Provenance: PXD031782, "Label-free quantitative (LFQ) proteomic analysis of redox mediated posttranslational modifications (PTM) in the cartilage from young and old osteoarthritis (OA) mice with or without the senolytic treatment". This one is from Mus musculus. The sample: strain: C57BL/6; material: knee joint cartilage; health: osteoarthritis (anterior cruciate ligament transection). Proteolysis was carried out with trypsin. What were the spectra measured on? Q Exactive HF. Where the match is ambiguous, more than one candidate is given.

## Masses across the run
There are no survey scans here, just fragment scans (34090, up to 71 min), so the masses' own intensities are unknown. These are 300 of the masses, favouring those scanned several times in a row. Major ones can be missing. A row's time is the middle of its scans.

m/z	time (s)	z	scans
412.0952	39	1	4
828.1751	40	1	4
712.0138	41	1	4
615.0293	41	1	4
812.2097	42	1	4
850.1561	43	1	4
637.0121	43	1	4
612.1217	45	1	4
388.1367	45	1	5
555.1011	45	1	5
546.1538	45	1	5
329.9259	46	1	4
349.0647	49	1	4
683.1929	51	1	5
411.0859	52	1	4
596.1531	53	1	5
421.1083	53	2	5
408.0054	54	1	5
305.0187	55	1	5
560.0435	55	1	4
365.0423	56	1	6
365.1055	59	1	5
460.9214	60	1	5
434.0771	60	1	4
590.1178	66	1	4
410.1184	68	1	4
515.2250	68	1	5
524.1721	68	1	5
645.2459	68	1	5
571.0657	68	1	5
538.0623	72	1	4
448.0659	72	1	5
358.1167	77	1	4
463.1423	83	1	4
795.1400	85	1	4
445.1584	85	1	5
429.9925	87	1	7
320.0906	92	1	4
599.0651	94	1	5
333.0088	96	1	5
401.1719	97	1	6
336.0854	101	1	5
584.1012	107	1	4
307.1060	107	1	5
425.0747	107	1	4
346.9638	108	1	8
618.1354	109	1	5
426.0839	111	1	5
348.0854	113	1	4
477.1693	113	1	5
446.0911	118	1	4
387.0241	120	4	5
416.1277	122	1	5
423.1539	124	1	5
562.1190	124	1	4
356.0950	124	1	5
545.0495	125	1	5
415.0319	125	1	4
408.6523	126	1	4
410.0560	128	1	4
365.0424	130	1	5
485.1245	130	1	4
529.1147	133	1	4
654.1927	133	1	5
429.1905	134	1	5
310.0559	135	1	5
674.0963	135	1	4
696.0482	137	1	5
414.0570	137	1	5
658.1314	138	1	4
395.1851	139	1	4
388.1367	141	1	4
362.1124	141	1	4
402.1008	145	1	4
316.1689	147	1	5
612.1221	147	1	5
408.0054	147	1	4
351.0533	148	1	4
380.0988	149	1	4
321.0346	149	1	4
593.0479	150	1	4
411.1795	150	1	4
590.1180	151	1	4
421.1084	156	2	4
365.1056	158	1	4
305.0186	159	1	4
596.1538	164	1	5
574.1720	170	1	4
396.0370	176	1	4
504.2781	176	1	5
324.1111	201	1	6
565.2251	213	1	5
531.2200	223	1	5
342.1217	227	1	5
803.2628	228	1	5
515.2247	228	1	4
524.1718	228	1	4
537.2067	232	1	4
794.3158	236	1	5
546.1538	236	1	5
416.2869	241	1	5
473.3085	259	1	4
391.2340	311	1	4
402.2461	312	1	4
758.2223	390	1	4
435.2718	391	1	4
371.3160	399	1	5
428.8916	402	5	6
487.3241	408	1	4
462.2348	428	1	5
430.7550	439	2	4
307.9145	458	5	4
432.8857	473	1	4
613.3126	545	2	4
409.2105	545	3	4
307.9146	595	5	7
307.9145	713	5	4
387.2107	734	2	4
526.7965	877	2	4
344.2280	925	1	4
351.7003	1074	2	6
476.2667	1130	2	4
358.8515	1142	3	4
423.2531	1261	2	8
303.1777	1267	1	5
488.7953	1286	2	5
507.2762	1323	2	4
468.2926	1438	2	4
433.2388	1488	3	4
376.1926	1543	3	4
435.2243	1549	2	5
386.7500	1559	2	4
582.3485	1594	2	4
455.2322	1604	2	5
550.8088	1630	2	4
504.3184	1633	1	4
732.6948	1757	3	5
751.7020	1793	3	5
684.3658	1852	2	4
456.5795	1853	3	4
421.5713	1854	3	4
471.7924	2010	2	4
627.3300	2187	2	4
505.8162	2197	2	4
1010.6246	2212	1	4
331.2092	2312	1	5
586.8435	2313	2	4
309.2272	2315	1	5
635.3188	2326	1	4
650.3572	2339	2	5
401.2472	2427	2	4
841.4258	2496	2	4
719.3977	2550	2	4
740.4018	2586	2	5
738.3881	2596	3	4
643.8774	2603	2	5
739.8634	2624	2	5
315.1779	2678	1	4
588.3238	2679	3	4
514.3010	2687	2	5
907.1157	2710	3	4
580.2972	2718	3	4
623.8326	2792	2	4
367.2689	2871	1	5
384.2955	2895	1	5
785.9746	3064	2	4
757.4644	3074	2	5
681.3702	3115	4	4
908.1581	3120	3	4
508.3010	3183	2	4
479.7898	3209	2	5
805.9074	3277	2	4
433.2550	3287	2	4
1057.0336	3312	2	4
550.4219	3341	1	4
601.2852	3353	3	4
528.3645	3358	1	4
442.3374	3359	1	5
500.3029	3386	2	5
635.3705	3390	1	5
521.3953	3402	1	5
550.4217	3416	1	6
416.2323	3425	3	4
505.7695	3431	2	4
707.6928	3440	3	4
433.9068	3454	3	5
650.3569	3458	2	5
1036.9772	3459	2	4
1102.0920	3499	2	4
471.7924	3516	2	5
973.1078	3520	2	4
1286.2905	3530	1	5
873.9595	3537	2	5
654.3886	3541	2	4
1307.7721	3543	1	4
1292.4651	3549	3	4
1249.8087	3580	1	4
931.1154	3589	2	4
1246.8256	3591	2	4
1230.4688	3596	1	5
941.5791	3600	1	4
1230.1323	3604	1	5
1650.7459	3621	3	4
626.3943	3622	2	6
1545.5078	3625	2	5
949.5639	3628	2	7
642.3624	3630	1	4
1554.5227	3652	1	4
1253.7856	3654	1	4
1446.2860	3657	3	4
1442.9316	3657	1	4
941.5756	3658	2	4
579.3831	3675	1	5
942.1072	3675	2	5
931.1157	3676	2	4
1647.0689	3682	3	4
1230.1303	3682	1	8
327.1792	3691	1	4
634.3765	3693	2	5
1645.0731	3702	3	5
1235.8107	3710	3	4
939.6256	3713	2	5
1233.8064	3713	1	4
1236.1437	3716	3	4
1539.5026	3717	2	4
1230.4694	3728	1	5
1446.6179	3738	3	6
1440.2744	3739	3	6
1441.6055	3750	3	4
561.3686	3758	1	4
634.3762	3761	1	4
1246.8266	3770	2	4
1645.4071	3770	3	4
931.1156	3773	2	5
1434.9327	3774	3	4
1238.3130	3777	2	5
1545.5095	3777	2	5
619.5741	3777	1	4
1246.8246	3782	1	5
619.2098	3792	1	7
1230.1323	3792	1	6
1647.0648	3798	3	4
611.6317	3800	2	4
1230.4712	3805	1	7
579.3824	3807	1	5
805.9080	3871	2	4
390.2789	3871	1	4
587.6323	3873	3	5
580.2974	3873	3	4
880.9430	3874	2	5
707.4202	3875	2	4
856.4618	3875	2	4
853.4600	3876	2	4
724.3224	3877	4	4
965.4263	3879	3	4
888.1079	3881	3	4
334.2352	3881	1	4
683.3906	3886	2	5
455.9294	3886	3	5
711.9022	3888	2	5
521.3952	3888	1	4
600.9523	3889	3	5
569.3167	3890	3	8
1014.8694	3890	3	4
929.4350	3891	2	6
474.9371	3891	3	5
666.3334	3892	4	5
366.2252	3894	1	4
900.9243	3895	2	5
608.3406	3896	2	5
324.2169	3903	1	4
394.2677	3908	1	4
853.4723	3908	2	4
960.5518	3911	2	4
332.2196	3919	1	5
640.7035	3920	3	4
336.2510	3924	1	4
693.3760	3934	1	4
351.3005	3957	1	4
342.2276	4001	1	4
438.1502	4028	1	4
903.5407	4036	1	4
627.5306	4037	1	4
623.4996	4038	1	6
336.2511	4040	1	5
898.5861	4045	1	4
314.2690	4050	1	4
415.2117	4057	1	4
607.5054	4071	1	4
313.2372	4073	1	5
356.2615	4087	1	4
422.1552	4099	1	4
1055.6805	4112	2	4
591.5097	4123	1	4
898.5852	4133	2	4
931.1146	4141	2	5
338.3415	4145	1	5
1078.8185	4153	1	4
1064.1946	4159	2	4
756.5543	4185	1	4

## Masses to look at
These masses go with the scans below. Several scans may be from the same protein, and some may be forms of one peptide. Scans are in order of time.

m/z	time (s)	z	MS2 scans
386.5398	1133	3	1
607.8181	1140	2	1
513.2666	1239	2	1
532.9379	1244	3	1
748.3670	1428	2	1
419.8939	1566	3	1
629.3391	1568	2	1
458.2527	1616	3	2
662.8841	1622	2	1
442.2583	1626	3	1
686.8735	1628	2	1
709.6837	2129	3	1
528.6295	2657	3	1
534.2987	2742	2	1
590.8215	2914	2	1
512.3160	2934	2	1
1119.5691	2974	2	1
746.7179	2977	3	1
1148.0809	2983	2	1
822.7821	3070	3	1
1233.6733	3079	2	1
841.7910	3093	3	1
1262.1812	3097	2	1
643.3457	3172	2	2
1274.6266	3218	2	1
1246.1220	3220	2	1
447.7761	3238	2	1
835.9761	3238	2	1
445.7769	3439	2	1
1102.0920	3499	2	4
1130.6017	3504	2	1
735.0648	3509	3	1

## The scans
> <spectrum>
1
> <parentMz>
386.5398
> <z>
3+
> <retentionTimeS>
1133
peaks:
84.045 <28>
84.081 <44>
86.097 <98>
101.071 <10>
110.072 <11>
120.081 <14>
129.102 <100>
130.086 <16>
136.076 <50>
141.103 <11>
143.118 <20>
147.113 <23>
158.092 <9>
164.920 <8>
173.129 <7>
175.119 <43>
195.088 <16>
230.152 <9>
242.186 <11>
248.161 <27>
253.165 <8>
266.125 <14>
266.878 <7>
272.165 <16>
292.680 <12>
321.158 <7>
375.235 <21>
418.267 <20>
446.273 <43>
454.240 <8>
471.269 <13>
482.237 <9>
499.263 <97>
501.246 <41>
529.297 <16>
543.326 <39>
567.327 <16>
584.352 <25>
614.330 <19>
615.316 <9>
Labelled peaks:
| m/z | ion |
|---|---|
| 86.097 | immonium L/I |
| 110.072 | immonium H |
| 136.076 | immonium Y |
| 158.092 | y1-NH3 |
| 175.119 | y1 |
| 195.088 | b2 |
| 266.125 | b3 |
| 272.165 | y5++ |
| 375.235 | y3 |
| 446.273 | y4 |
| 543.326 | y5 |
Sequence: GHAVSYPASIR
Match probability: 0.99

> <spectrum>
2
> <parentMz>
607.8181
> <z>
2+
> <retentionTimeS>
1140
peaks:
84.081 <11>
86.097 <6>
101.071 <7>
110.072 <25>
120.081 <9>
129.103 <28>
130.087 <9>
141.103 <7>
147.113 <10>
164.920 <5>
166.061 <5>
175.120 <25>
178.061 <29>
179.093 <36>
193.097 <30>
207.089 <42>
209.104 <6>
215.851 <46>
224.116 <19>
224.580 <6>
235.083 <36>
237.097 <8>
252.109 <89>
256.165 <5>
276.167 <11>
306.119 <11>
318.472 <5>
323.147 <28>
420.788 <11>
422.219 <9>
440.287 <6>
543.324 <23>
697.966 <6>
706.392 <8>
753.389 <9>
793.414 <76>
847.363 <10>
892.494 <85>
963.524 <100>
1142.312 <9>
Labelled peaks:
| m/z | ion |
|---|---|
| 86.097 | immonium L/I |
| 110.072 | immonium H |
| 175.120 | y1 |
| 224.116 | a2 |
| 252.109 | b2 |
| 323.147 | b3 |
| 422.219 | b4 |
| 543.324 | y5 |
| 706.392 | y6 |
| 793.414 | y7 |
| 892.494 | y8 |
| 963.524 | y9 |
Sequence: GH(cam)AVSYPASIR
Match probability: 0.50
Other possibilities: (cam)-GHAVSYPASIR (0.25)

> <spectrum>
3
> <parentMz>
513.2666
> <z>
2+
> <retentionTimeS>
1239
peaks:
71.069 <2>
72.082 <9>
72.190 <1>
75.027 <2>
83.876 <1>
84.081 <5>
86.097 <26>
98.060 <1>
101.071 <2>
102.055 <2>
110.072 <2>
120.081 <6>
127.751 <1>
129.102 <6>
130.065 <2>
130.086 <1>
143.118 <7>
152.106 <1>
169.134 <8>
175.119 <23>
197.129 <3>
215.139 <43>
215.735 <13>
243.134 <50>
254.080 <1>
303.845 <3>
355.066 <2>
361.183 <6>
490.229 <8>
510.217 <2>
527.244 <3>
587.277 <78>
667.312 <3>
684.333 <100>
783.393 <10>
Labelled peaks:
| m/z | ion |
|---|---|
| 72.082 | immonium V |
| 86.097 | immonium L/I |
| 102.055 | immonium E |
| 169.134 | internal VP-CO |
| 175.119 | y1 |
| 197.129 | internal VP |
| 215.139 | a2 |
| 243.134 | b2 |
| 361.183 | y3 |
| 490.229 | y4 |
| 510.217 | internal PPEAD |
| 587.277 | y5 |
| 667.312 | y6-NH3 |
| 684.333 | y6 |
| 783.393 | y7 |
Sequence: LEVPPEADR
Match probability: 0.99

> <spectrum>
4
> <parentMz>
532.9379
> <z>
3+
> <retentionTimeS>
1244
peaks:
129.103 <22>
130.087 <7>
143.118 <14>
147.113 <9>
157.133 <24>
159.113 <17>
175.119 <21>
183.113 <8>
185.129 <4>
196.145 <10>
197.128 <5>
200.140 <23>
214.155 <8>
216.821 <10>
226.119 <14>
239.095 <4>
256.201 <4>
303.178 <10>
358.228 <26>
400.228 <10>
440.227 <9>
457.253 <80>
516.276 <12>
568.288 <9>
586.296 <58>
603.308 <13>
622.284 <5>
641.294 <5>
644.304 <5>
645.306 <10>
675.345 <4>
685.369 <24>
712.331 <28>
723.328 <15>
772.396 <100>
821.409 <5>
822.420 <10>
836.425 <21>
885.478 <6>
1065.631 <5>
Labelled peaks:
| m/z | ion |
|---|---|
| 157.133 | internal AI-CO |
| 175.119 | y1 |
| 185.129 | internal AI |
| 226.119 | b2-H2O |
| 303.178 | y2 |
| 400.228 | y3 |
| 440.227 | y4-NH3 |
| 457.253 | y4 |
| 568.288 | y5-H2O |
| 586.296 | y5 |
| 641.294 | b6 |
| 685.369 | y6 |
| 712.331 | b7 |
| 772.396 | y7 |
| 885.478 | y8 |
Sequence: DKDGPQAISVEGPQR
Match probability: 0.98

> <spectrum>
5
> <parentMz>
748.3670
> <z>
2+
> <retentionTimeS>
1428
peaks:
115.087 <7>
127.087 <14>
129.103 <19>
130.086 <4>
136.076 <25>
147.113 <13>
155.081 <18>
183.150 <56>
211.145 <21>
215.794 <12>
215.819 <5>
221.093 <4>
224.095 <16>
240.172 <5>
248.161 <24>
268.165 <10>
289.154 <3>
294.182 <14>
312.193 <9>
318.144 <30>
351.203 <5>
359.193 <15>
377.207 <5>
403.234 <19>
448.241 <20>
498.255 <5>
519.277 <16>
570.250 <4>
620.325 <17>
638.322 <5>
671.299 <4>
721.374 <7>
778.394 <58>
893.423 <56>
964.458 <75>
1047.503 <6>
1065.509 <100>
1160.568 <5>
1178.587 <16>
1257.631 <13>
Labelled peaks:
| m/z | ion |
|---|---|
| 127.087 | internal GP-CO |
| 129.103 | y1-H2O |
| 130.086 | y1-NH3 |
| 136.076 | immonium Y |
| 147.113 | y1 |
| 155.081 | internal GP |
| 183.150 | internal PL-CO |
| 211.145 | internal PL |
| 221.093 | b2 |
| 248.161 | y2 |
| 268.165 | internal GPL |
| 294.182 | internal PLT-H2O |
| 312.193 | internal PLT |
| 318.144 | b3 |
| 359.193 | y3-H2O |
| 377.207 | y3 |
| 448.241 | y4 |
| 498.255 | internal PLTAD |
| 519.277 | y5 |
| 620.325 | y6 |
| 638.322 | y13++ |
| 721.374 | y7 |
| 778.394 | y8 |
| 893.423 | y9 |
| 964.458 | y10 |
| 1047.503 | y11-H2O |
| 1065.509 | y11 |
| 1160.568 | y12-H2O |
| 1178.587 | y12 |
| 1257.631 | y13-H2O |
Sequence: YGPLTADGTTAAETK
Match probability: 0.99

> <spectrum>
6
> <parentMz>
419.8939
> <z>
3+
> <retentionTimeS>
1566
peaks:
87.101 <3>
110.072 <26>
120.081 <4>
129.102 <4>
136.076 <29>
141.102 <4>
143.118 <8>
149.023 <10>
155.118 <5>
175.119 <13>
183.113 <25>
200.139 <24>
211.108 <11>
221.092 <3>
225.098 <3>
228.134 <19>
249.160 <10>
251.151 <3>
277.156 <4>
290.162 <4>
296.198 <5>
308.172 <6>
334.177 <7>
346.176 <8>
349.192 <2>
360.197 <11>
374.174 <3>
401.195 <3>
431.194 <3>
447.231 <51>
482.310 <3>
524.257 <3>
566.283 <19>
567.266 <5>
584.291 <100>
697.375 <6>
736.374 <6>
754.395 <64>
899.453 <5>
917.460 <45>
Labelled peaks:
| m/z | ion |
|---|---|
| 110.072 | immonium H |
| 136.076 | immonium Y |
| 175.119 | y1 |
| 200.139 | a2 |
| 211.108 | b2-NH3 |
| 221.092 | internal YG |
| 225.098 | internal HS |
| 228.134 | b2 |
| 249.160 | internal LY-CO |
| 251.151 | internal IH |
| 277.156 | internal LY |
| 308.172 | internal GIH |
| 334.177 | internal LYG |
| 349.192 | y6++ |
| 360.197 | y3 |
| 447.231 | y4 |
| 566.283 | y5-H2O |
| 567.266 | y5-NH3 |
| 584.291 | y5 |
| 697.375 | y6 |
| 754.395 | y7 |
| 899.453 | y8-H2O |
| 917.460 | y8 |
Sequence: LNLYGIHSGQR
Match probability: 0.99

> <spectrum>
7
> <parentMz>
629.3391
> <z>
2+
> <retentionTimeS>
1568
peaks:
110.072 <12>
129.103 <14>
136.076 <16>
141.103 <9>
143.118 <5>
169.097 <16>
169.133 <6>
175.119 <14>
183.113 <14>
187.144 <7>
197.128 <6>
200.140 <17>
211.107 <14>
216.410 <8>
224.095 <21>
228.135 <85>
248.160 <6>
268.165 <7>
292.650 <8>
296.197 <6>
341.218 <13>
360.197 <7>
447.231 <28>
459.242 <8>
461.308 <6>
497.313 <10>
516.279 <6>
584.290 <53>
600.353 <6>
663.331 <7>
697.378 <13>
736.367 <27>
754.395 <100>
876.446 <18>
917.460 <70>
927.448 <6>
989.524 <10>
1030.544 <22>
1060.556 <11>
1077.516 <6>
Same neutral mass as scan 6, in a different charge state and at about the same time. The peaks in common include scan 6's b2, y1, y3, y4, y5, y6, y7 and y8.
Labelled peaks:
| m/z | ion |
|---|---|
| 110.072 | immonium H |
| 136.076 | immonium Y |
| 175.119 | y1 |
| 200.140 | a2 |
| 211.107 | b2-NH3 |
| 228.135 | b2 |
| 292.650 | y5++ |
| 341.218 | b3 |
| 360.197 | y3 |
| 447.231 | y4 |
| 584.290 | y5 |
| 697.378 | y6 |
| 754.395 | y7 |
| 917.460 | y8 |
| 1030.544 | y9 |
Sequence: LNLYGIHSGQR
Match probability: 0.99

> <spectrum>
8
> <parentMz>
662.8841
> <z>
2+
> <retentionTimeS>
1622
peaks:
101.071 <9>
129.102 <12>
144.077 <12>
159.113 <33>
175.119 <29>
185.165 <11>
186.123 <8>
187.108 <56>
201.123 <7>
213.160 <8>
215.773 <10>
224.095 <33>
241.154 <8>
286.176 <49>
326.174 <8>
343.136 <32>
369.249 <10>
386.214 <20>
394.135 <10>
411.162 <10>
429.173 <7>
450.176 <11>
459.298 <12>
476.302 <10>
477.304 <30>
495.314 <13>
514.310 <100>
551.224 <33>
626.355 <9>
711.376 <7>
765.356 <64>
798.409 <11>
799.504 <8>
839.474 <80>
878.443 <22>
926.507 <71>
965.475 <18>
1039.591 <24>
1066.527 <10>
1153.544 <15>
Labelled peaks:
| m/z | ion |
|---|---|
| 129.102 | y1-H2O |
| 159.113 | a2 |
| 185.165 | internal VI-CO |
| 187.108 | b2 |
| 201.123 | internal IS |
| 213.160 | internal VI |
| 286.176 | b3 |
| 326.174 | internal PLD |
| 514.310 | y4 |
| 839.474 | y7 |
| 926.507 | y8 |
| 1039.591 | y9 |
Sequence: SVVISPLDPNRK
Match probability: 0.90

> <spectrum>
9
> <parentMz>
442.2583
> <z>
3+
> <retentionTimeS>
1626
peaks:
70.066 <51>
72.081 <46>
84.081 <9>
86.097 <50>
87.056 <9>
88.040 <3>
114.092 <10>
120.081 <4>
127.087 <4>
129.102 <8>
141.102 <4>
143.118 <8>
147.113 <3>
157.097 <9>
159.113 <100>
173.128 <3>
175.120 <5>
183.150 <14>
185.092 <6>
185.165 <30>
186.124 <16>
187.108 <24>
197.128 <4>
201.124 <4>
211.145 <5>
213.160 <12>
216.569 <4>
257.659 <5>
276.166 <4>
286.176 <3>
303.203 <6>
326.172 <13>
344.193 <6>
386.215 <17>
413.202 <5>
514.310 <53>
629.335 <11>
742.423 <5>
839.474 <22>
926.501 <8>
Same neutral mass as scan 8, at another charge and at about the same time. Recurring here: that scan's b2, b3, y4, y7 and y8.
Labelled peaks:
| m/z | ion |
|---|---|
| 70.066 | immonium P |
| 72.081 | immonium V |
| 84.081 | immonium K-NH3 |
| 86.097 | immonium L/I |
| 87.056 | immonium N |
| 88.040 | immonium D |
| 129.102 | y1-H2O |
| 147.113 | y1 |
| 157.097 | internal SP-CO |
| 159.113 | a2 |
| 173.128 | internal IS-CO |
| 183.150 | internal PL-CO |
| 185.092 | internal SP |
| 185.165 | internal VI-CO |
| 187.108 | b2 |
| 201.124 | internal IS |
| 211.145 | internal PL |
| 213.160 | internal VI |
| 257.659 | y4++ |
| 286.176 | b3 |
| 326.172 | internal PLD |
| 413.202 | internal SPLD |
| 514.310 | y4 |
| 629.335 | y5 |
| 742.423 | y6 |
| 839.474 | y7 |
| 926.501 | y8 |
Sequence: SVVISPLDPNRK
Match probability: 0.99

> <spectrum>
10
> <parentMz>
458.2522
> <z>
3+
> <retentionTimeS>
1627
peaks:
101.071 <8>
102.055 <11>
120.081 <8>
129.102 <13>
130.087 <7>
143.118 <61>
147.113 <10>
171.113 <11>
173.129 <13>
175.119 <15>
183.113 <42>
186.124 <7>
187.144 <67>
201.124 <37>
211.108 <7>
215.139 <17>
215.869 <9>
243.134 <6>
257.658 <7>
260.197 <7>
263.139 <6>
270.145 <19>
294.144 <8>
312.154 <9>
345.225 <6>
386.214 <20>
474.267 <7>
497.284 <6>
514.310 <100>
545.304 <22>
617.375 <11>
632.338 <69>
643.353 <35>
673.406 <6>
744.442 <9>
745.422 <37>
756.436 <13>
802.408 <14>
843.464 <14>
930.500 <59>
Labelled peaks:
| m/z | ion |
|---|---|
| 102.055 | a1 |
| 129.102 | y1-H2O |
| 130.087 | y1-NH3 |
| 147.113 | y1 |
| 201.124 | a2 |
| 211.108 | b2-H2O |
| 257.658 | y4++ |
| 312.154 | b3-H2O |
| 497.284 | y4-NH3 |
| 514.310 | y4 |
| 643.353 | y5 |
| 756.436 | y6 |
| 843.464 | y7 |
| 930.500 | y8 |
Sequence: EVTISSLEPNRK
Match probability: 0.99

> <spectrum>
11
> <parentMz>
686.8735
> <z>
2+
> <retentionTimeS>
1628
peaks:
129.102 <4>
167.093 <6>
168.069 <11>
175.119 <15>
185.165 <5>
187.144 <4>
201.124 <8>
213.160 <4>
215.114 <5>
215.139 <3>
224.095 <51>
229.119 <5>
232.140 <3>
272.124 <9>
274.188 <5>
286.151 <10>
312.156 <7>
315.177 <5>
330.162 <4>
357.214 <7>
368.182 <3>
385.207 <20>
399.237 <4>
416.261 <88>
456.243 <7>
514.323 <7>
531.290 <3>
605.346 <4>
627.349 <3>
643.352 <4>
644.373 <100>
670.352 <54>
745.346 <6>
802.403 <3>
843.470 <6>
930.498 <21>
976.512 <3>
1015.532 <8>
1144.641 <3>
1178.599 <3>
The same neutral mass as scan 10, at another charge and at about the same time. The peaks in common include scan 10's y5, y7 and y8.
Labelled peaks:
| m/z | ion |
|---|---|
| 129.102 | y1-H2O |
| 201.124 | a2 |
| 229.119 | b2 |
| 312.156 | b3-H2O |
| 330.162 | b3 |
| 643.352 | y5 |
| 843.470 | y7 |
| 930.498 | y8 |
| 1144.641 | y10 |
Sequence: EVTISSLEPNRK
Match probability: 0.90

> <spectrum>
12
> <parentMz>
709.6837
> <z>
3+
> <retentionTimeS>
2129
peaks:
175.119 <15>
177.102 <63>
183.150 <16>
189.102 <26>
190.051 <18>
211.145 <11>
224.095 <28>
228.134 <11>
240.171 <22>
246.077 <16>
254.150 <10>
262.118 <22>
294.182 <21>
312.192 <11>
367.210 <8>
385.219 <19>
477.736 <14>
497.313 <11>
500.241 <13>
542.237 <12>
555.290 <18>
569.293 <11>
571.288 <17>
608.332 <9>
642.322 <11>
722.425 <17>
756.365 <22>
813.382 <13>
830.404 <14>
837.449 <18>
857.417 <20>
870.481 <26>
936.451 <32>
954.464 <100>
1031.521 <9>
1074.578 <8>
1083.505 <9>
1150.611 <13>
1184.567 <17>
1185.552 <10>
Labelled peaks:
| m/z | ion |
|---|---|
| 177.102 | a1 |
| 183.150 | internal PL-CO |
| 211.145 | internal PL |
| 262.118 | b2 |
| 294.182 | internal PLT-H2O |
| 312.192 | internal PLT |
| 367.210 | y3-H2O |
| 385.219 | y3 |
| 477.736 | y9++ |
| 500.241 | y4 |
| 555.290 | b5-H2O |
| 569.293 | internal PLTAEG |
| 571.288 | y5 |
| 642.322 | y6 |
| 756.365 | y7 |
| 830.404 | b8 |
| 857.417 | y8 |
| 936.451 | y9-H2O |
| 954.464 | y9 |
| 1083.505 | y10 |
| 1184.567 | y11 |
Sequence: (cam)-FGPLTAEGITEPTNAADHTK
Match probability: 0.75

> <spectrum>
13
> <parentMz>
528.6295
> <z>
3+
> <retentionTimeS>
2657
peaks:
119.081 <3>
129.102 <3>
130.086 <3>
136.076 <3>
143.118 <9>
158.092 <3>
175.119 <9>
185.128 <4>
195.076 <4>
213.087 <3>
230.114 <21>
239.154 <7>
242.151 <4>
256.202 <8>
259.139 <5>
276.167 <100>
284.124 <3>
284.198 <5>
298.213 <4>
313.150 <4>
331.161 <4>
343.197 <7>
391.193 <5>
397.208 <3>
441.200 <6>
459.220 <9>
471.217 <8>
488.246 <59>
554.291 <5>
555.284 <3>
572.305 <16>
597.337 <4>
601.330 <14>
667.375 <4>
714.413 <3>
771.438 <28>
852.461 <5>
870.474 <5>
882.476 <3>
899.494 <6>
Labelled peaks:
| m/z | ion |
|---|---|
| 158.092 | y1-NH3 |
| 175.119 | y1 |
| 213.087 | b2-NH3 |
| 230.114 | b2 |
| 242.151 | internal QI |
| 259.139 | y2-NH3 |
| 276.167 | y2 |
| 284.198 | internal GLI |
| 313.150 | b3-H2O |
| 331.161 | b3 |
| 343.197 | internal TQI |
| 391.193 | y3 |
| 459.220 | b4 |
| 471.217 | y4-NH3 |
| 488.246 | y4 |
| 554.291 | b5-H2O |
| 572.305 | b5 |
| 601.330 | y5 |
| 667.375 | b6-H2O |
| 714.413 | y6 |
| 771.438 | y7 |
| 852.461 | b8-H2O |
| 870.474 | b8 |
| 882.476 | y8-NH3 |
| 899.494 | y8 |
Sequence: TQTQILQGLIPDTR
Match probability: 0.99

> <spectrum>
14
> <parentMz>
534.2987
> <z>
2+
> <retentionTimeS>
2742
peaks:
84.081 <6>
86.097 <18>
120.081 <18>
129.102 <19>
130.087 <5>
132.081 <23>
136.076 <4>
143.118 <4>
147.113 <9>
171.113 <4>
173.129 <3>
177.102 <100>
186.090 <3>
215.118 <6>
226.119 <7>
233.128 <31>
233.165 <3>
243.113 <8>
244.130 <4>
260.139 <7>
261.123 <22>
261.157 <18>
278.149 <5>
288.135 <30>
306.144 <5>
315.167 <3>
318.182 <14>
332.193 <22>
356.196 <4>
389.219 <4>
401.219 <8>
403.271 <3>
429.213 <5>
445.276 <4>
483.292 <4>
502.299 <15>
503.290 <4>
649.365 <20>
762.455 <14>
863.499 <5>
Labelled peaks:
| m/z | ion |
|---|---|
| 84.081 | immonium K-NH3 |
| 86.097 | immonium L/I |
| 120.081 | immonium F |
| 129.102 | y1-H2O |
| 130.087 | y1-NH3 |
| 143.118 | internal GI-CO |
| 147.113 | y1 |
| 171.113 | internal GI |
| 177.102 | a1 |
| 244.130 | y2-NH3 |
| 261.157 | y2 |
| 278.149 | a2 |
| 288.135 | b2-H2O |
| 306.144 | b2 |
| 315.167 | y3-NH3 |
| 318.182 | internal LFG |
| 332.193 | y3 |
| 356.196 | internal GIAN |
| 389.219 | internal FGIA |
| 401.219 | b3-H2O |
| 445.276 | y4 |
| 502.299 | y5 |
| 649.365 | y6 |
| 762.455 | y7 |
| 863.499 | y8 |
Sequence: (cam)-FTLFGIANK
Match probability: 0.85

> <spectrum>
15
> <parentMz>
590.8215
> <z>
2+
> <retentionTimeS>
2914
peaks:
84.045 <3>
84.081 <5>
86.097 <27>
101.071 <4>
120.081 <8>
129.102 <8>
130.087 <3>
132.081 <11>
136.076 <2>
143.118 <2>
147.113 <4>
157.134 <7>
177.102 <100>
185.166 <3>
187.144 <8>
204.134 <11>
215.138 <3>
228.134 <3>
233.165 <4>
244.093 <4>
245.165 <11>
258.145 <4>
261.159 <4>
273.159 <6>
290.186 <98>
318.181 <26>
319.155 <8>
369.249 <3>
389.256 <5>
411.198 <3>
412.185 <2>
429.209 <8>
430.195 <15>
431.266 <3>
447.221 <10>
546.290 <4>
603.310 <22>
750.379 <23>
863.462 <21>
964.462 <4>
Labelled peaks:
| m/z | ion |
|---|---|
| 84.045 | immonium Q-NH3 |
| 84.081 | immonium K-NH3 |
| 86.097 | immonium L/I |
| 101.071 | immonium Q |
| 120.081 | immonium F |
| 129.102 | y1-H2O |
| 130.087 | y1-NH3 |
| 147.113 | y1 |
| 177.102 | a1 |
| 204.134 | y2 |
| 228.134 | internal VQ |
| 233.165 | internal LF-CO |
| 244.093 | internal QD |
| 261.159 | internal LF |
| 290.186 | a2 |
| 318.181 | b2 |
| 429.209 | y4-H2O |
| 430.195 | y4-NH3 |
| 431.266 | b3 |
| 447.221 | y4 |
| 546.290 | y5 |
| 603.310 | y6 |
| 750.379 | y7 |
| 863.462 | y8 |
Sequence: (cam)-FLLFGVQDGK
Match probability: 0.70

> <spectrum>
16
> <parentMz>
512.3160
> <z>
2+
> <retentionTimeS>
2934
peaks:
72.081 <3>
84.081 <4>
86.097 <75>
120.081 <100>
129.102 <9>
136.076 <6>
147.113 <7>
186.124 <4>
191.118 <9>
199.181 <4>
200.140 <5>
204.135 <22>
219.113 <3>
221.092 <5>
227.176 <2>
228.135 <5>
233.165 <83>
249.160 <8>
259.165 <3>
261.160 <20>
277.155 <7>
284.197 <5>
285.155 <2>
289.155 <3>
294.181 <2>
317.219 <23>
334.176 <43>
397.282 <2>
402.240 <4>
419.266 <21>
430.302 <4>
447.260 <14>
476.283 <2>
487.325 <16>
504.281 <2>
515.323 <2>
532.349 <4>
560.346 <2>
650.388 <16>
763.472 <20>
Labelled peaks:
| m/z | ion |
|---|---|
| 84.081 | immonium K-NH3 |
| 86.097 | immonium L/I |
| 120.081 | immonium F |
| 129.102 | y1-H2O |
| 136.076 | immonium Y |
| 147.113 | y1 |
| 186.124 | y2-H2O |
| 199.181 | internal IL-CO |
| 204.135 | y2 |
| 221.092 | internal YG |
| 227.176 | internal IL |
| 233.165 | a2 |
| 249.160 | internal LY-CO |
| 261.160 | b2 |
| 277.155 | internal LY |
| 284.197 | internal GLI |
| 317.219 | y3 |
| 334.176 | internal LYG |
| 430.302 | y4 |
| 447.260 | internal ILYG |
| 487.325 | y5 |
| 650.388 | y6 |
| 763.472 | y7 |
Sequence: FILYGLIGK
Match probability: 0.99

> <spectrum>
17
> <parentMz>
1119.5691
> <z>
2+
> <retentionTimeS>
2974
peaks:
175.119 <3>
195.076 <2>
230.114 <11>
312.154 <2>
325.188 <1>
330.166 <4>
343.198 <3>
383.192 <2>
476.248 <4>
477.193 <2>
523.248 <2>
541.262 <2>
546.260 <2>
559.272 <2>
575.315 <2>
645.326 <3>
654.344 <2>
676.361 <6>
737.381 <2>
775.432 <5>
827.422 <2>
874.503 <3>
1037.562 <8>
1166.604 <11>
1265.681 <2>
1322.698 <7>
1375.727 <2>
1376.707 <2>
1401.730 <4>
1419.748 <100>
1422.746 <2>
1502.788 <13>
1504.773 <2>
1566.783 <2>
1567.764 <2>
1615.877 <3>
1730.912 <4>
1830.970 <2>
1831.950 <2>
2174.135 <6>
Labelled peaks:
| m/z | ion |
|---|---|
| 175.119 | y1 |
| 230.114 | b2 |
| 312.154 | internal LTD-H2O |
| 325.188 | b3-H2O |
| 330.166 | internal LTD |
| 343.198 | b3 |
| 383.192 | internal PGVE |
| 476.248 | y4 |
| 541.262 | b5-H2O |
| 546.260 | internal PGVEY |
| 559.272 | b5 |
| 575.315 | y5 |
| 645.326 | internal PGVEYV |
| 654.344 | b6-H2O |
| 676.361 | y6 |
| 775.432 | y7 |
| 874.503 | y8 |
| 1037.562 | y9 |
| 1166.604 | y10 |
| 1265.681 | y11 |
| 1322.698 | y12 |
| 1401.730 | y13-H2O |
| 1419.748 | y13 |
| 1502.788 | y14-CH4SO |
| 1566.783 | y14 |
| 1615.877 | y15-CH4SO |
| 1831.950 | y17-CH4SO |
Sequence: TQLTDLM(ox)PGVEYVVTVTAER
Match probability: 0.99

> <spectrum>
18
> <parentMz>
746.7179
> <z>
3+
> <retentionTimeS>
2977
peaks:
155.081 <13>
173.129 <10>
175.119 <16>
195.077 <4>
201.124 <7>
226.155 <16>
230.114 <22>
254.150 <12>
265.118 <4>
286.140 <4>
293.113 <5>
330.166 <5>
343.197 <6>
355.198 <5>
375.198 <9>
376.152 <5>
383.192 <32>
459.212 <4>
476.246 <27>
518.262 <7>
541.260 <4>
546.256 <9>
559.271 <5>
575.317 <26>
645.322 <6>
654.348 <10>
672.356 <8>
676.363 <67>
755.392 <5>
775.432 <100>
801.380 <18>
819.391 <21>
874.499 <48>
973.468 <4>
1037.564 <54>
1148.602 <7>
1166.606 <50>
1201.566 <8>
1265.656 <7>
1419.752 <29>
The same neutral mass as scan 17, at another charge and at about the same time. Recurring here: scan 17's y4, y5, y6, y7, y8, y9, y10 and y13.
Labelled peaks:
| m/z | ion |
|---|---|
| 155.081 | internal PG |
| 173.129 | internal VT-CO |
| 175.119 | y1 |
| 201.124 | internal VT |
| 230.114 | b2 |
| 254.150 | internal PGV |
| 265.118 | internal EY-CO |
| 286.140 | internal GVE |
| 293.113 | internal EY |
| 330.166 | internal LTD |
| 343.197 | b3 |
| 375.198 | y3 |
| 376.152 | internal DLM(ox) |
| 383.192 | internal PGVE |
| 476.246 | y4 |
| 541.260 | b5-H2O |
| 546.256 | internal PGVEY |
| 559.271 | b5 |
| 575.317 | y5 |
| 645.322 | internal PGVEYV |
| 654.348 | b6-H2O |
| 672.356 | b6 |
| 676.363 | y6 |
| 755.392 | b7-CH4SO |
| 775.432 | y7 |
| 801.380 | b7-H2O |
| 819.391 | b7 |
| 874.499 | y8 |
| 973.468 | b9 |
| 1037.564 | y9 |
| 1148.602 | y10-H2O |
| 1166.606 | y10 |
| 1201.566 | b11 |
| 1419.752 | y13 |
Sequence: TQLTDLM(ox)PGVEYVVTVTAER
Match probability: 0.99

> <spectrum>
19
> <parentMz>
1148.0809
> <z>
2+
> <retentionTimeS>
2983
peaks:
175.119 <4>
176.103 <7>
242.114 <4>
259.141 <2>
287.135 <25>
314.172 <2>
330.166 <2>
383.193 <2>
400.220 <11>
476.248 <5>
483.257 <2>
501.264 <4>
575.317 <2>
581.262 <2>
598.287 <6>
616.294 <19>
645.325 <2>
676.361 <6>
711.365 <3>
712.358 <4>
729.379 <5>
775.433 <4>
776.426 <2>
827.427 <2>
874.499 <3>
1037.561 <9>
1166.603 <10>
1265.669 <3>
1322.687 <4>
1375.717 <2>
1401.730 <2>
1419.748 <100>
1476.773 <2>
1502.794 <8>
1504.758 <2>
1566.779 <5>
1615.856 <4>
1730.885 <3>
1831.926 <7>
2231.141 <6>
Compared with scan 18, this peptide measures about 57.02 Da heavier. Shared peaks include scan 18's y4, y5, y6, y7, y8, y9, y10 and y13. Moved by the same mass: scan 18's b2 to 287.135, b3 to 400.220, b5 to 616.294, b6 to 729.379.
Labelled peaks:
| m/z | ion |
|---|---|
| 175.119 | y1 |
| 259.141 | a2 |
| 287.135 | b2 |
| 330.166 | internal LTD |
| 383.193 | b3-NH3 |
| 400.220 | b3 |
| 476.248 | y4 |
| 483.257 | b4-H2O |
| 501.264 | b4 |
| 575.317 | y5 |
| 598.287 | b5-H2O |
| 616.294 | b5 |
| 645.325 | internal PGVEYV |
| 676.361 | y6 |
| 711.365 | b6-H2O |
| 712.358 | b6-NH3 |
| 729.379 | b6 |
| 775.433 | y7 |
| 874.499 | y8 |
| 1037.561 | y9 |
| 1166.603 | y10 |
| 1265.669 | y11 |
| 1322.687 | y12 |
| 1401.730 | y13-H2O |
| 1419.748 | y13 |
| 1502.794 | y14-CH4SO |
| 1566.779 | y14 |
| 1730.885 | y16-CH4SO |
Sequence: (cam)-TQLTDLM(ox)PGVEYVVTVTAER
Match probability: 0.60

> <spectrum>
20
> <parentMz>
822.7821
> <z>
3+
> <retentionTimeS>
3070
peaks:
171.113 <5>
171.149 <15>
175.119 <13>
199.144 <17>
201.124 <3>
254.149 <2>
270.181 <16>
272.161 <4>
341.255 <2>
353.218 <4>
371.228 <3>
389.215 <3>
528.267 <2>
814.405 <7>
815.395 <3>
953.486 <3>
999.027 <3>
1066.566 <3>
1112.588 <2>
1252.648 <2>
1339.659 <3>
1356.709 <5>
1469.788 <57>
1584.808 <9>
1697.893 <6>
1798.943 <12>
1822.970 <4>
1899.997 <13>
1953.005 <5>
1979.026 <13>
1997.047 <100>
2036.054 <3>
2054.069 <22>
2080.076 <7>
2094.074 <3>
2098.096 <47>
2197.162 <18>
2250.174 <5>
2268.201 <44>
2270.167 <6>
Labelled peaks:
| m/z | ion |
|---|---|
| 171.113 | internal VA |
| 171.149 | a2 |
| 175.119 | y1 |
| 199.144 | b2 |
| 201.124 | internal VT |
| 254.149 | internal AVT-H2O |
| 270.181 | b3 |
| 272.161 | internal AVT |
| 371.228 | internal VAVT |
| 389.215 | y3 |
| 528.267 | internal PTTLD |
| 814.405 | y7 |
| 953.486 | y8-NH3 |
| 999.027 | y17++ |
| 1066.566 | y9-NH3 |
| 1252.648 | y10-NH3 |
| 1356.709 | y11 |
| 1469.788 | y12 |
| 1584.808 | y13 |
| 1697.893 | y14 |
| 1798.943 | y15 |
| 1899.997 | y16 |
| 1979.026 | y17-H2O |
| 1997.047 | y17 |
| 2080.076 | y18-H2O |
| 2098.096 | y18 |
| 2197.162 | y19 |
| 2250.174 | y20-H2O |
| 2268.201 | y20 |
Sequence: VVAVTPTTLDLSWLRPQAEVDR
Match probability: 0.99

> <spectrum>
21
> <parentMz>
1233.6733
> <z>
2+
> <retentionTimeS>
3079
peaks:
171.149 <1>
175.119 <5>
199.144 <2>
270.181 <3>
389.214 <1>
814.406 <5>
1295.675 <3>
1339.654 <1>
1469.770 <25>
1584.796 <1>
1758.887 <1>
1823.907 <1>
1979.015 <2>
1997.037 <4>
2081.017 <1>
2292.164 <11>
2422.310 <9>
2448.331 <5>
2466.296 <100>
Same neutral mass as scan 20, at another charge and at about the same time. Recurring here: that scan's b2, b3, y1, y3, y7 and y17.
Labelled peaks:
| m/z | ion |
|---|---|
| 171.149 | a2 |
| 175.119 | y1 |
| 199.144 | b2 |
| 270.181 | b3 |
| 389.214 | y3 |
| 814.406 | y7 |
| 1997.037 | y17 |
Sequence: VVAVTPTTLDLSWLRPQAEVDR
Match probability: 0.90

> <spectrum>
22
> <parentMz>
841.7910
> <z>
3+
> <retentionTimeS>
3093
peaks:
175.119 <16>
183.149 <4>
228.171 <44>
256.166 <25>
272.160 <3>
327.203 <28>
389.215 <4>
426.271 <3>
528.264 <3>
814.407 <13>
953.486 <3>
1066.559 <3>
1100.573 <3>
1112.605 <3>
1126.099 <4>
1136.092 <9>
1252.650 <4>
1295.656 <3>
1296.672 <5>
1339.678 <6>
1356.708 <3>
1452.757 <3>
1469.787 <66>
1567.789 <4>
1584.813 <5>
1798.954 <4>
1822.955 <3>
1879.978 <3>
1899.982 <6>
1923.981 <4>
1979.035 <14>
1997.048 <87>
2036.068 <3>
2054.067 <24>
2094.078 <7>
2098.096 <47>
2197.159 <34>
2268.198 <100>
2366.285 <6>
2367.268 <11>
Compared with scan 21, the neutral mass is about 57.02 Da heavier. The peaks in common include scan 21's y1, y3, y7 and y17. Moved by the same mass: that scan's b2 to 256.166, b3 to 327.203.
Labelled peaks:
| m/z | ion |
|---|---|
| 175.119 | y1 |
| 228.171 | a2 |
| 256.166 | b2 |
| 272.160 | internal AVT |
| 327.203 | b3 |
| 389.215 | y3 |
| 426.271 | b4 |
| 528.264 | internal PTTLD |
| 814.407 | y7 |
| 953.486 | y8-NH3 |
| 1066.559 | y9-NH3 |
| 1126.099 | y20-NH3++ |
| 1252.650 | y10-NH3 |
| 1339.678 | y11-NH3 |
| 1356.708 | y11 |
| 1452.757 | y12-NH3 |
| 1469.787 | y12 |
| 1567.789 | y13-NH3 |
| 1584.813 | y13 |
| 1798.954 | y15 |
| 1899.982 | y16 |
| 1979.035 | y17-H2O |
| 1997.048 | y17 |
| 2098.096 | y18 |
| 2197.159 | y19 |
| 2268.198 | y20 |
| 2367.268 | y21 |
Sequence: (cam)-VVAVTPTTLDLSWLRPQAEVDR
Match probability: 0.85

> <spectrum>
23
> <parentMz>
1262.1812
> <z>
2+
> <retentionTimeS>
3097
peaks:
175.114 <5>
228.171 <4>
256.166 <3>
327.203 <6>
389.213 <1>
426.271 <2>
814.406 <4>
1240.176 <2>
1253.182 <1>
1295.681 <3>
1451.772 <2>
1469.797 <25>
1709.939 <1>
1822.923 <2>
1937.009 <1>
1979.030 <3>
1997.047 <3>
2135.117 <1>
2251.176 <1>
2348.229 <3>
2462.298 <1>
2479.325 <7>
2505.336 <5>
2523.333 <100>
Labelled peaks:
| m/z | ion |
|---|---|
| 228.171 | a2 |
| 256.166 | b2 |
| 327.203 | b3 |
| 389.213 | y3 |
| 426.271 | b4 |
| 814.406 | y7 |
| 1253.182 | precursor-H2O++ |
| 1451.772 | y12-H2O |
| 1469.797 | y12 |
| 1979.030 | y17-H2O |
| 1997.047 | y17 |
| 2251.176 | y20-NH3 |
Sequence: (cam)-VVAVTPTTLDLSWLRPQAEVDR
Match probability: 0.40

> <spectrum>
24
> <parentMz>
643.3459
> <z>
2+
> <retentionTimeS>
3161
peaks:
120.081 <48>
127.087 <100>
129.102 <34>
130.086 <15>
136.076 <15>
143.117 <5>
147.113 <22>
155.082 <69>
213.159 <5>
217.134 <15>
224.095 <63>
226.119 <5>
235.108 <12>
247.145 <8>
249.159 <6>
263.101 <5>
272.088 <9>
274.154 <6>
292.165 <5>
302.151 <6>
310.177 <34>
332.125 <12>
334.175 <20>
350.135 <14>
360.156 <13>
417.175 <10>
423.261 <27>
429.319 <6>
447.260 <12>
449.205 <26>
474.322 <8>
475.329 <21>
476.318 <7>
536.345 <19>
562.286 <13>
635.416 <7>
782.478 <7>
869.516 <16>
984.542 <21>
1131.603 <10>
Labelled peaks:
| m/z | ion |
|---|---|
| 120.081 | immonium F |
| 127.087 | a2 |
| 129.102 | y1-H2O |
| 130.086 | y1-NH3 |
| 136.076 | immonium Y |
| 147.113 | y1 |
| 155.082 | b2 |
| 213.159 | internal VI |
| 235.108 | internal SF |
| 247.145 | internal FV |
| 263.101 | internal FD |
| 274.154 | a3 |
| 292.165 | y2-H2O |
| 302.151 | b3 |
| 310.177 | y2 |
| 332.125 | internal FDS-H2O |
| 334.175 | internal SFV |
| 350.135 | internal FDS |
| 360.156 | internal PFD |
| 417.175 | b4 |
| 423.261 | y3 |
| 447.260 | internal SFVI |
| 449.205 | internal DSFV |
| 536.345 | y4 |
| 635.416 | y5 |
| 782.478 | y6 |
| 869.516 | y7 |
| 984.542 | y8 |
| 1131.603 | y9 |
Sequence: GPFDSFVILYK
Match probability: 0.99

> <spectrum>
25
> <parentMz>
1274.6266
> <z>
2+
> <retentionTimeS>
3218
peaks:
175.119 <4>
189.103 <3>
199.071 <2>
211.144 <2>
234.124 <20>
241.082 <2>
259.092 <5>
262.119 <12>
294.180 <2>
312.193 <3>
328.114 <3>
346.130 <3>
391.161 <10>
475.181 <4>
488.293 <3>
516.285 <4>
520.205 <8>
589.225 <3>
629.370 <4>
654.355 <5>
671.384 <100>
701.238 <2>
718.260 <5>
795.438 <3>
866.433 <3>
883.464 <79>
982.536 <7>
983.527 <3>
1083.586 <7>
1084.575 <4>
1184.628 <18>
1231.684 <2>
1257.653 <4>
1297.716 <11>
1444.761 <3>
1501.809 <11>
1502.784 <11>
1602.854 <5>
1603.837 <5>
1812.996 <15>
Labelled peaks:
| m/z | ion |
|---|---|
| 175.119 | y1 |
| 211.144 | internal PL |
| 234.124 | a2 |
| 241.082 | internal EE-H2O |
| 259.092 | internal EE |
| 262.119 | b2 |
| 294.180 | internal PLT-H2O |
| 312.193 | internal PLT |
| 391.161 | b3 |
| 516.285 | internal PLTGF |
| 520.205 | b4 |
| 589.225 | b5-H2O |
| 629.370 | internal PLTGFL |
| 654.355 | y6-NH3 |
| 671.384 | y6 |
| 718.260 | b6-H2O |
| 866.433 | y8-NH3 |
| 883.464 | y8 |
| 982.536 | y9 |
| 1083.586 | y10 |
| 1184.628 | y11 |
| 1297.716 | y12 |
| 1501.809 | y14 |
| 1602.854 | y15 |
| 1812.996 | y17 |
Sequence: (cam)-GFEESEPLTGFLTTVPDGPTQLR
Match probability: 0.70

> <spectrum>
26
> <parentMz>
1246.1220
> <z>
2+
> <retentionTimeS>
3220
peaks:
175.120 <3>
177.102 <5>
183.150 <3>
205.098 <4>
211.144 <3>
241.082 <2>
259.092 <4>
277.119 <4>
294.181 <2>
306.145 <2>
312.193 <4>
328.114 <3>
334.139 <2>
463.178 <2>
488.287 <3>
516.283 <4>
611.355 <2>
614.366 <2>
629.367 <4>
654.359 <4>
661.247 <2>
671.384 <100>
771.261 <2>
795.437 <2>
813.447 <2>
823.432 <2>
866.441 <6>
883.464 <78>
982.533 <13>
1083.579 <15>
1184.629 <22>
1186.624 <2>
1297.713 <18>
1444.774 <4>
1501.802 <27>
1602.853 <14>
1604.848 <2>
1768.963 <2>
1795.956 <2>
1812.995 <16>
Labelled peaks:
| m/z | ion |
|---|---|
| 175.120 | y1 |
| 177.102 | a2 |
| 183.150 | internal PL-CO |
| 205.098 | b2 |
| 211.144 | internal PL |
| 241.082 | internal EE-H2O |
| 259.092 | internal EE |
| 277.119 | internal FE |
| 294.181 | internal PLT-H2O |
| 306.145 | a3 |
| 312.193 | internal PLT |
| 334.139 | b3 |
| 463.178 | b4 |
| 516.283 | internal PLTGF |
| 614.366 | y5 |
| 629.367 | internal PLTGFL |
| 654.359 | y6-NH3 |
| 661.247 | b6-H2O |
| 671.384 | y6 |
| 866.441 | y8-NH3 |
| 883.464 | y8 |
| 982.533 | y9 |
| 1083.579 | y10 |
| 1184.629 | y11 |
| 1297.713 | y12 |
| 1444.774 | y13 |
| 1501.802 | y14 |
| 1602.853 | y15 |
| 1795.956 | y17-NH3 |
| 1812.995 | y17 |
Sequence: GFEESEPLTGFLTTVPDGPTQLR
Match probability: 0.99

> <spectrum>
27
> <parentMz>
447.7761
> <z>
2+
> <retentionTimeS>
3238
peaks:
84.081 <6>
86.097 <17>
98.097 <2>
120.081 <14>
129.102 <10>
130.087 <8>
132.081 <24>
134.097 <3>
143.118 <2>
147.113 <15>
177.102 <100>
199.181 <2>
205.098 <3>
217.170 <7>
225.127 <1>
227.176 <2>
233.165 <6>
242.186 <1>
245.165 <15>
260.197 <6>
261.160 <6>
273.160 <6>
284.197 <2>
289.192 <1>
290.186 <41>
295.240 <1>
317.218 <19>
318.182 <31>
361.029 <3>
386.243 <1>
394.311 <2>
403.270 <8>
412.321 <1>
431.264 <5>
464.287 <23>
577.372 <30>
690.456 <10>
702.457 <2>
Labelled peaks:
| m/z | ion |
|---|---|
| 84.081 | immonium K-NH3 |
| 86.097 | immonium L/I |
| 120.081 | immonium F |
| 129.102 | y1-H2O |
| 130.087 | y1-NH3 |
| 147.113 | y1 |
| 177.102 | a1 |
| 199.181 | internal LL-CO |
| 205.098 | b1 |
| 227.176 | internal LL |
| 233.165 | internal LF-CO |
| 242.186 | y2-H2O |
| 260.197 | y2 |
| 261.160 | internal LF |
| 289.192 | y5++ |
| 290.186 | a2 |
| 317.218 | y3 |
| 318.182 | b2 |
| 403.270 | a3 |
| 431.264 | b3 |
| 464.287 | y4 |
| 577.372 | y5 |
| 690.456 | y6 |
Sequence: (cam)-FLLFGLK
Match probability: 0.90

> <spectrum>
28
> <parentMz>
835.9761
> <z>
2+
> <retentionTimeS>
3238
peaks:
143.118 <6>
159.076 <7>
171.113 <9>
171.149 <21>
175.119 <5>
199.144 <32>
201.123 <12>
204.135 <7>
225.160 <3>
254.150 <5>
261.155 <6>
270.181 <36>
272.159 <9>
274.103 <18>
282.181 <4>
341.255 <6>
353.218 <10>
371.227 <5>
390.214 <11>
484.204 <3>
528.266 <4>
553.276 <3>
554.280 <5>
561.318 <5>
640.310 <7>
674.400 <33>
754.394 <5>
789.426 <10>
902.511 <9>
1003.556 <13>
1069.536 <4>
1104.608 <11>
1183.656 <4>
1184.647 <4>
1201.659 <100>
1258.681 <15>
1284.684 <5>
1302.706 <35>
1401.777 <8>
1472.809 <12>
Against scan 20, the neutral mass is about 795.39 Da lighter. The peaks in common include scan 20's b2, b3 and y1. Moved by the same mass: that scan's y11 to 561.318 (y4 here), y12 to 674.400 (y5 here), y13 to 789.426 (y6 here), y14 to 902.511 (y7 here), y15 to 1003.556 (y8 here).
Labelled peaks:
| m/z | ion |
|---|---|
| 143.118 | internal VA-CO |
| 171.113 | internal VA |
| 171.149 | a2 |
| 175.119 | y1 |
| 199.144 | b2 |
| 201.123 | internal VT |
| 254.150 | internal AVT-H2O |
| 270.181 | b3 |
| 272.159 | internal AVT |
| 371.227 | internal VAVT |
| 528.266 | internal PTTLD |
| 561.318 | y4 |
| 674.400 | y5 |
| 789.426 | y6 |
| 902.511 | y7 |
| 1003.556 | y8 |
| 1104.608 | y9 |
| 1183.656 | y10-H2O |
| 1201.659 | y10 |
| 1284.684 | y11-H2O |
| 1302.706 | y11 |
| 1401.777 | y12 |
| 1472.809 | y13 |
Sequence: VVAVTPTTLDLSWLR
Match probability: 0.99

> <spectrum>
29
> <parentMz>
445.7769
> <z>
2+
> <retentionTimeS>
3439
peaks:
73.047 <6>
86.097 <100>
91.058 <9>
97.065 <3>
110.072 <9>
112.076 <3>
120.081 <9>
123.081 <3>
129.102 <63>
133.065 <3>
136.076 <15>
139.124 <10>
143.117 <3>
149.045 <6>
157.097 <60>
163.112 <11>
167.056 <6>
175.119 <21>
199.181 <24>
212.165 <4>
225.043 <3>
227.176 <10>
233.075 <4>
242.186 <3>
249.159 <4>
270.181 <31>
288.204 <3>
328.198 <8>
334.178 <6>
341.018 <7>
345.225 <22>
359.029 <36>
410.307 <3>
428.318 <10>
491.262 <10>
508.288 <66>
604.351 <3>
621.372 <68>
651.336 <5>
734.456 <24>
Labelled peaks:
| m/z | ion |
|---|---|
| 86.097 | immonium L/I |
| 129.102 | a1 |
| 136.076 | immonium Y |
| 157.097 | b1 |
| 175.119 | y1 |
| 199.181 | internal LL-CO |
| 227.176 | internal LL |
| 242.186 | a2 |
| 270.181 | b2 |
| 288.204 | y2 |
| 328.198 | y3-NH3 |
| 334.178 | internal LYG |
| 345.225 | y3 |
| 491.262 | y4-NH3 |
| 508.288 | y4 |
| 604.351 | y5-NH3 |
| 621.372 | y5 |
| 734.456 | y6 |
Sequence: (carb)-LLLYGLR
Match probability: 0.90

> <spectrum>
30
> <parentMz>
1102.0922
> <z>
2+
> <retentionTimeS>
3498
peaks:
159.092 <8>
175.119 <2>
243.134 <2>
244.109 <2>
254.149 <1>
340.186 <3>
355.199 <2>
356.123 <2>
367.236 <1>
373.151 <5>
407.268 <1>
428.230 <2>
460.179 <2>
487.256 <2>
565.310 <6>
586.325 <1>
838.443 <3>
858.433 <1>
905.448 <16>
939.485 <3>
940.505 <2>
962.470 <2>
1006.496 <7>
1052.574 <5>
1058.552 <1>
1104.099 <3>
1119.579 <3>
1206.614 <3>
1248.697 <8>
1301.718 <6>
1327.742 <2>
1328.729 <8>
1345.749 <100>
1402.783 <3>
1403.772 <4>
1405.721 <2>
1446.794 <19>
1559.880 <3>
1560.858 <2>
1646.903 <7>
Labelled peaks:
| m/z | ion |
|---|---|
| 159.092 | immonium W |
| 175.119 | y1 |
| 244.109 | internal WG |
| 373.151 | internal WGE |
| 407.268 | internal PPVL |
| 428.230 | b4 |
| 460.179 | internal WGES |
| 586.325 | y6-H2O |
| 838.443 | y8 |
| 858.433 | b8 |
| 939.485 | y9 |
| 1052.574 | y10 |
| 1248.697 | y12 |
| 1327.742 | y13-H2O |
| 1328.729 | y13-NH3 |
| 1345.749 | y13 |
| 1446.794 | y14 |
| 1559.880 | y15 |
| 1646.903 | y16 |
Sequence: AIWGESLTPPVLTSFTTGGLR
Match probability: 0.99

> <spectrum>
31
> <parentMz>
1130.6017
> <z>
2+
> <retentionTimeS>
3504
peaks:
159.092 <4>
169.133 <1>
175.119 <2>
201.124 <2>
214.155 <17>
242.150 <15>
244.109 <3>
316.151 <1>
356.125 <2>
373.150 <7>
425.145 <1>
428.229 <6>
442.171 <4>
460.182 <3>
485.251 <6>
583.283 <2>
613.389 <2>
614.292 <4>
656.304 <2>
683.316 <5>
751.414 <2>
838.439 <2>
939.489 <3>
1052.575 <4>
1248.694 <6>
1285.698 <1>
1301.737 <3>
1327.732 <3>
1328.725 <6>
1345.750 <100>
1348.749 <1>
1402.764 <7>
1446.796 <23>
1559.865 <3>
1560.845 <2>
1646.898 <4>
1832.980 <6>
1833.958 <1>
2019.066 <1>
Relative to scan 30, the neutral mass is about 57.02 Da heavier. The peaks in common include that scan's y8, y9, y10, y12, y13, y14, y15 and y16. Shifted by that mass: that scan's b4 to 485.251.
Labelled peaks:
| m/z | ion |
|---|---|
| 159.092 | immonium W |
| 175.119 | y1 |
| 201.124 | internal SL |
| 214.155 | a2 |
| 242.150 | b2 |
| 244.109 | internal WG |
| 373.150 | internal WGE |
| 428.229 | b3 |
| 460.182 | internal WGES |
| 485.251 | b4 |
| 614.292 | b5 |
| 683.316 | b6-H2O |
| 751.414 | y7 |
| 838.439 | y8 |
| 939.489 | y9 |
| 1052.575 | y10 |
| 1248.694 | y12 |
| 1327.732 | y13-H2O |
| 1328.725 | y13-NH3 |
| 1345.750 | y13 |
| 1446.796 | y14 |
| 1559.865 | y15 |
| 1646.898 | y16 |
| 1832.980 | y18 |
| 2019.066 | y19 |
Sequence: (cam)-AIWGESLTPPVLTSFTTGGLR
Match probability: 0.70

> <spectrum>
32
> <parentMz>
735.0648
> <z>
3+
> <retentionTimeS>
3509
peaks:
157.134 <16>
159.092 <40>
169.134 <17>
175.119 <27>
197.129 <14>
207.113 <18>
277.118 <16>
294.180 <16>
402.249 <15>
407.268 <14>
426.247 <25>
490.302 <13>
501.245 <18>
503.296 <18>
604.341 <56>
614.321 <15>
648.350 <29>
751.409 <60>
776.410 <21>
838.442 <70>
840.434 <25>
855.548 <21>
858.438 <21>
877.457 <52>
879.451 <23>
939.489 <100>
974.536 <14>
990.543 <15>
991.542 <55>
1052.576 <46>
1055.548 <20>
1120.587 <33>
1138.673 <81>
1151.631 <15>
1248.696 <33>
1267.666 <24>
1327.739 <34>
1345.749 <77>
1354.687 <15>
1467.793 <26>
The same neutral mass as scan 30, in a different charge state and at about the same time. Recurring here: scan 30's b8, y1, y8, y9, y10, y12 and y13.
Labelled peaks:
| m/z | ion |
|---|---|
| 157.134 | a2 |
| 159.092 | immonium W |
| 169.134 | internal PV-CO |
| 175.119 | y1 |
| 197.129 | internal PV |
| 294.180 | internal PPV |
| 402.249 | y4 |
| 407.268 | internal PPVL |
| 503.296 | y5 |
| 604.341 | y6 |
| 751.409 | y7 |
| 838.442 | y8 |
| 840.434 | b8-H2O |
| 858.438 | b8 |
| 939.489 | y9 |
| 1052.576 | y10 |
| 1248.696 | y12 |
| 1327.739 | y13-H2O |
| 1345.749 | y13 |
Sequence: AIWGESLTPPVLTSFTTGGLR
Match probability: 0.99
Looks chimeric with: ISFELTQSIC(cam)LR, 2+, precursor 733.89. Ions: y5 648.350, y6 776.410, y7 877.457, y8 990.543

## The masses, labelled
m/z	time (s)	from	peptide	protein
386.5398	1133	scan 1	GHAVSYPASIR	Tnxb
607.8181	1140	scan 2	GH(cam)AVSYPASIR (only a guess)	Tnxb, if the peptide is right
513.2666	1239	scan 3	LEVPPEADR	Tnxb
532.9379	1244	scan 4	DKDGPQAISVEGPQR	Tnxb
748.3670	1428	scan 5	YGPLTADGTTAAETK	Tnxb
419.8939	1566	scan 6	LNLYGIHSGQR	Tnxb
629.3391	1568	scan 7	LNLYGIHSGQR	Tnxb
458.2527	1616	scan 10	EVTISSLEPNRK	Tnxb
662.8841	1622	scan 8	SVVISPLDPNRK	Tnxb
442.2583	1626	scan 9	SVVISPLDPNRK	Tnxb
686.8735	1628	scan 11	EVTISSLEPNRK	Tnxb
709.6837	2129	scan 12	(cam)-FGPLTAEGITEPTNAADHTK (uncertain)	Tnxb, if the peptide is right
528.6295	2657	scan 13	TQTQILQGLIPDTR	Tnxb
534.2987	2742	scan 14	(cam)-FTLFGIANK	Tnxb
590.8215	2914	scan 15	(cam)-FLLFGVQDGK (uncertain)	Tnxb, if the peptide is right
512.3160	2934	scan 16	FILYGLIGK	Tnxb
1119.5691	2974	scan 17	TQLTDLM(ox)PGVEYVVTVTAER	Tnxb
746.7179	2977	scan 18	TQLTDLM(ox)PGVEYVVTVTAER	Tnxb
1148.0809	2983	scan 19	(cam)-TQLTDLM(ox)PGVEYVVTVTAER (uncertain)	Tnxb, if the peptide is right
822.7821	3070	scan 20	VVAVTPTTLDLSWLRPQAEVDR	Tnxb
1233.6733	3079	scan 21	VVAVTPTTLDLSWLRPQAEVDR	Tnxb
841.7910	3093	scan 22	(cam)-VVAVTPTTLDLSWLRPQAEVDR	Tnxb
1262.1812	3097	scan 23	(cam)-VVAVTPTTLDLSWLRPQAEVDR (only a guess)	Tnxb, if the peptide is right
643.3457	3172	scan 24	GPFDSFVILYK	Tnxb
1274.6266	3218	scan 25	(cam)-GFEESEPLTGFLTTVPDGPTQLR (uncertain)	Tnxb, if the peptide is right
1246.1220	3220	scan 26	GFEESEPLTGFLTTVPDGPTQLR	Tnxb
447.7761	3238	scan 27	(cam)-FLLFGLK	Tnxb
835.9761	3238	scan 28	VVAVTPTTLDLSWLR	Tnxb
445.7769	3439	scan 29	(carb)-LLLYGLR	Tnxb
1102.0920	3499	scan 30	AIWGESLTPPVLTSFTTGGLR	Tnxb
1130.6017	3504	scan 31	(cam)-AIWGESLTPPVLTSFTTGGLR (uncertain)	Tnxb, if the peptide is right
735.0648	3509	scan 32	AIWGESLTPPVLTSFTTGGLR	Tnxb

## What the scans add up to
- Scans 1, 3, 4, 5, 6, 7, 8, 9, 10, 11, 13, 14, 16, 17, 18, 20, 21, 22, 24, 26, 27, 28, 29, 30 and 32: 18 peptides of Tenascin XB (Tnxb, A0A5F8MPH8). These scans cover residues 835-856, 871-910, 1327-1341, 1356-1364, 1439-1450, 1453-1461, 1464-1478, 1509-1519, 2159-2165, 2375-2385, 3444-3450, 3523-3534, 3919-3932, 3942-3964 and 4115-4135 of its 4356 residues. Scans 2, 12, 15, 19, 23, 25 and 31 may belong here too.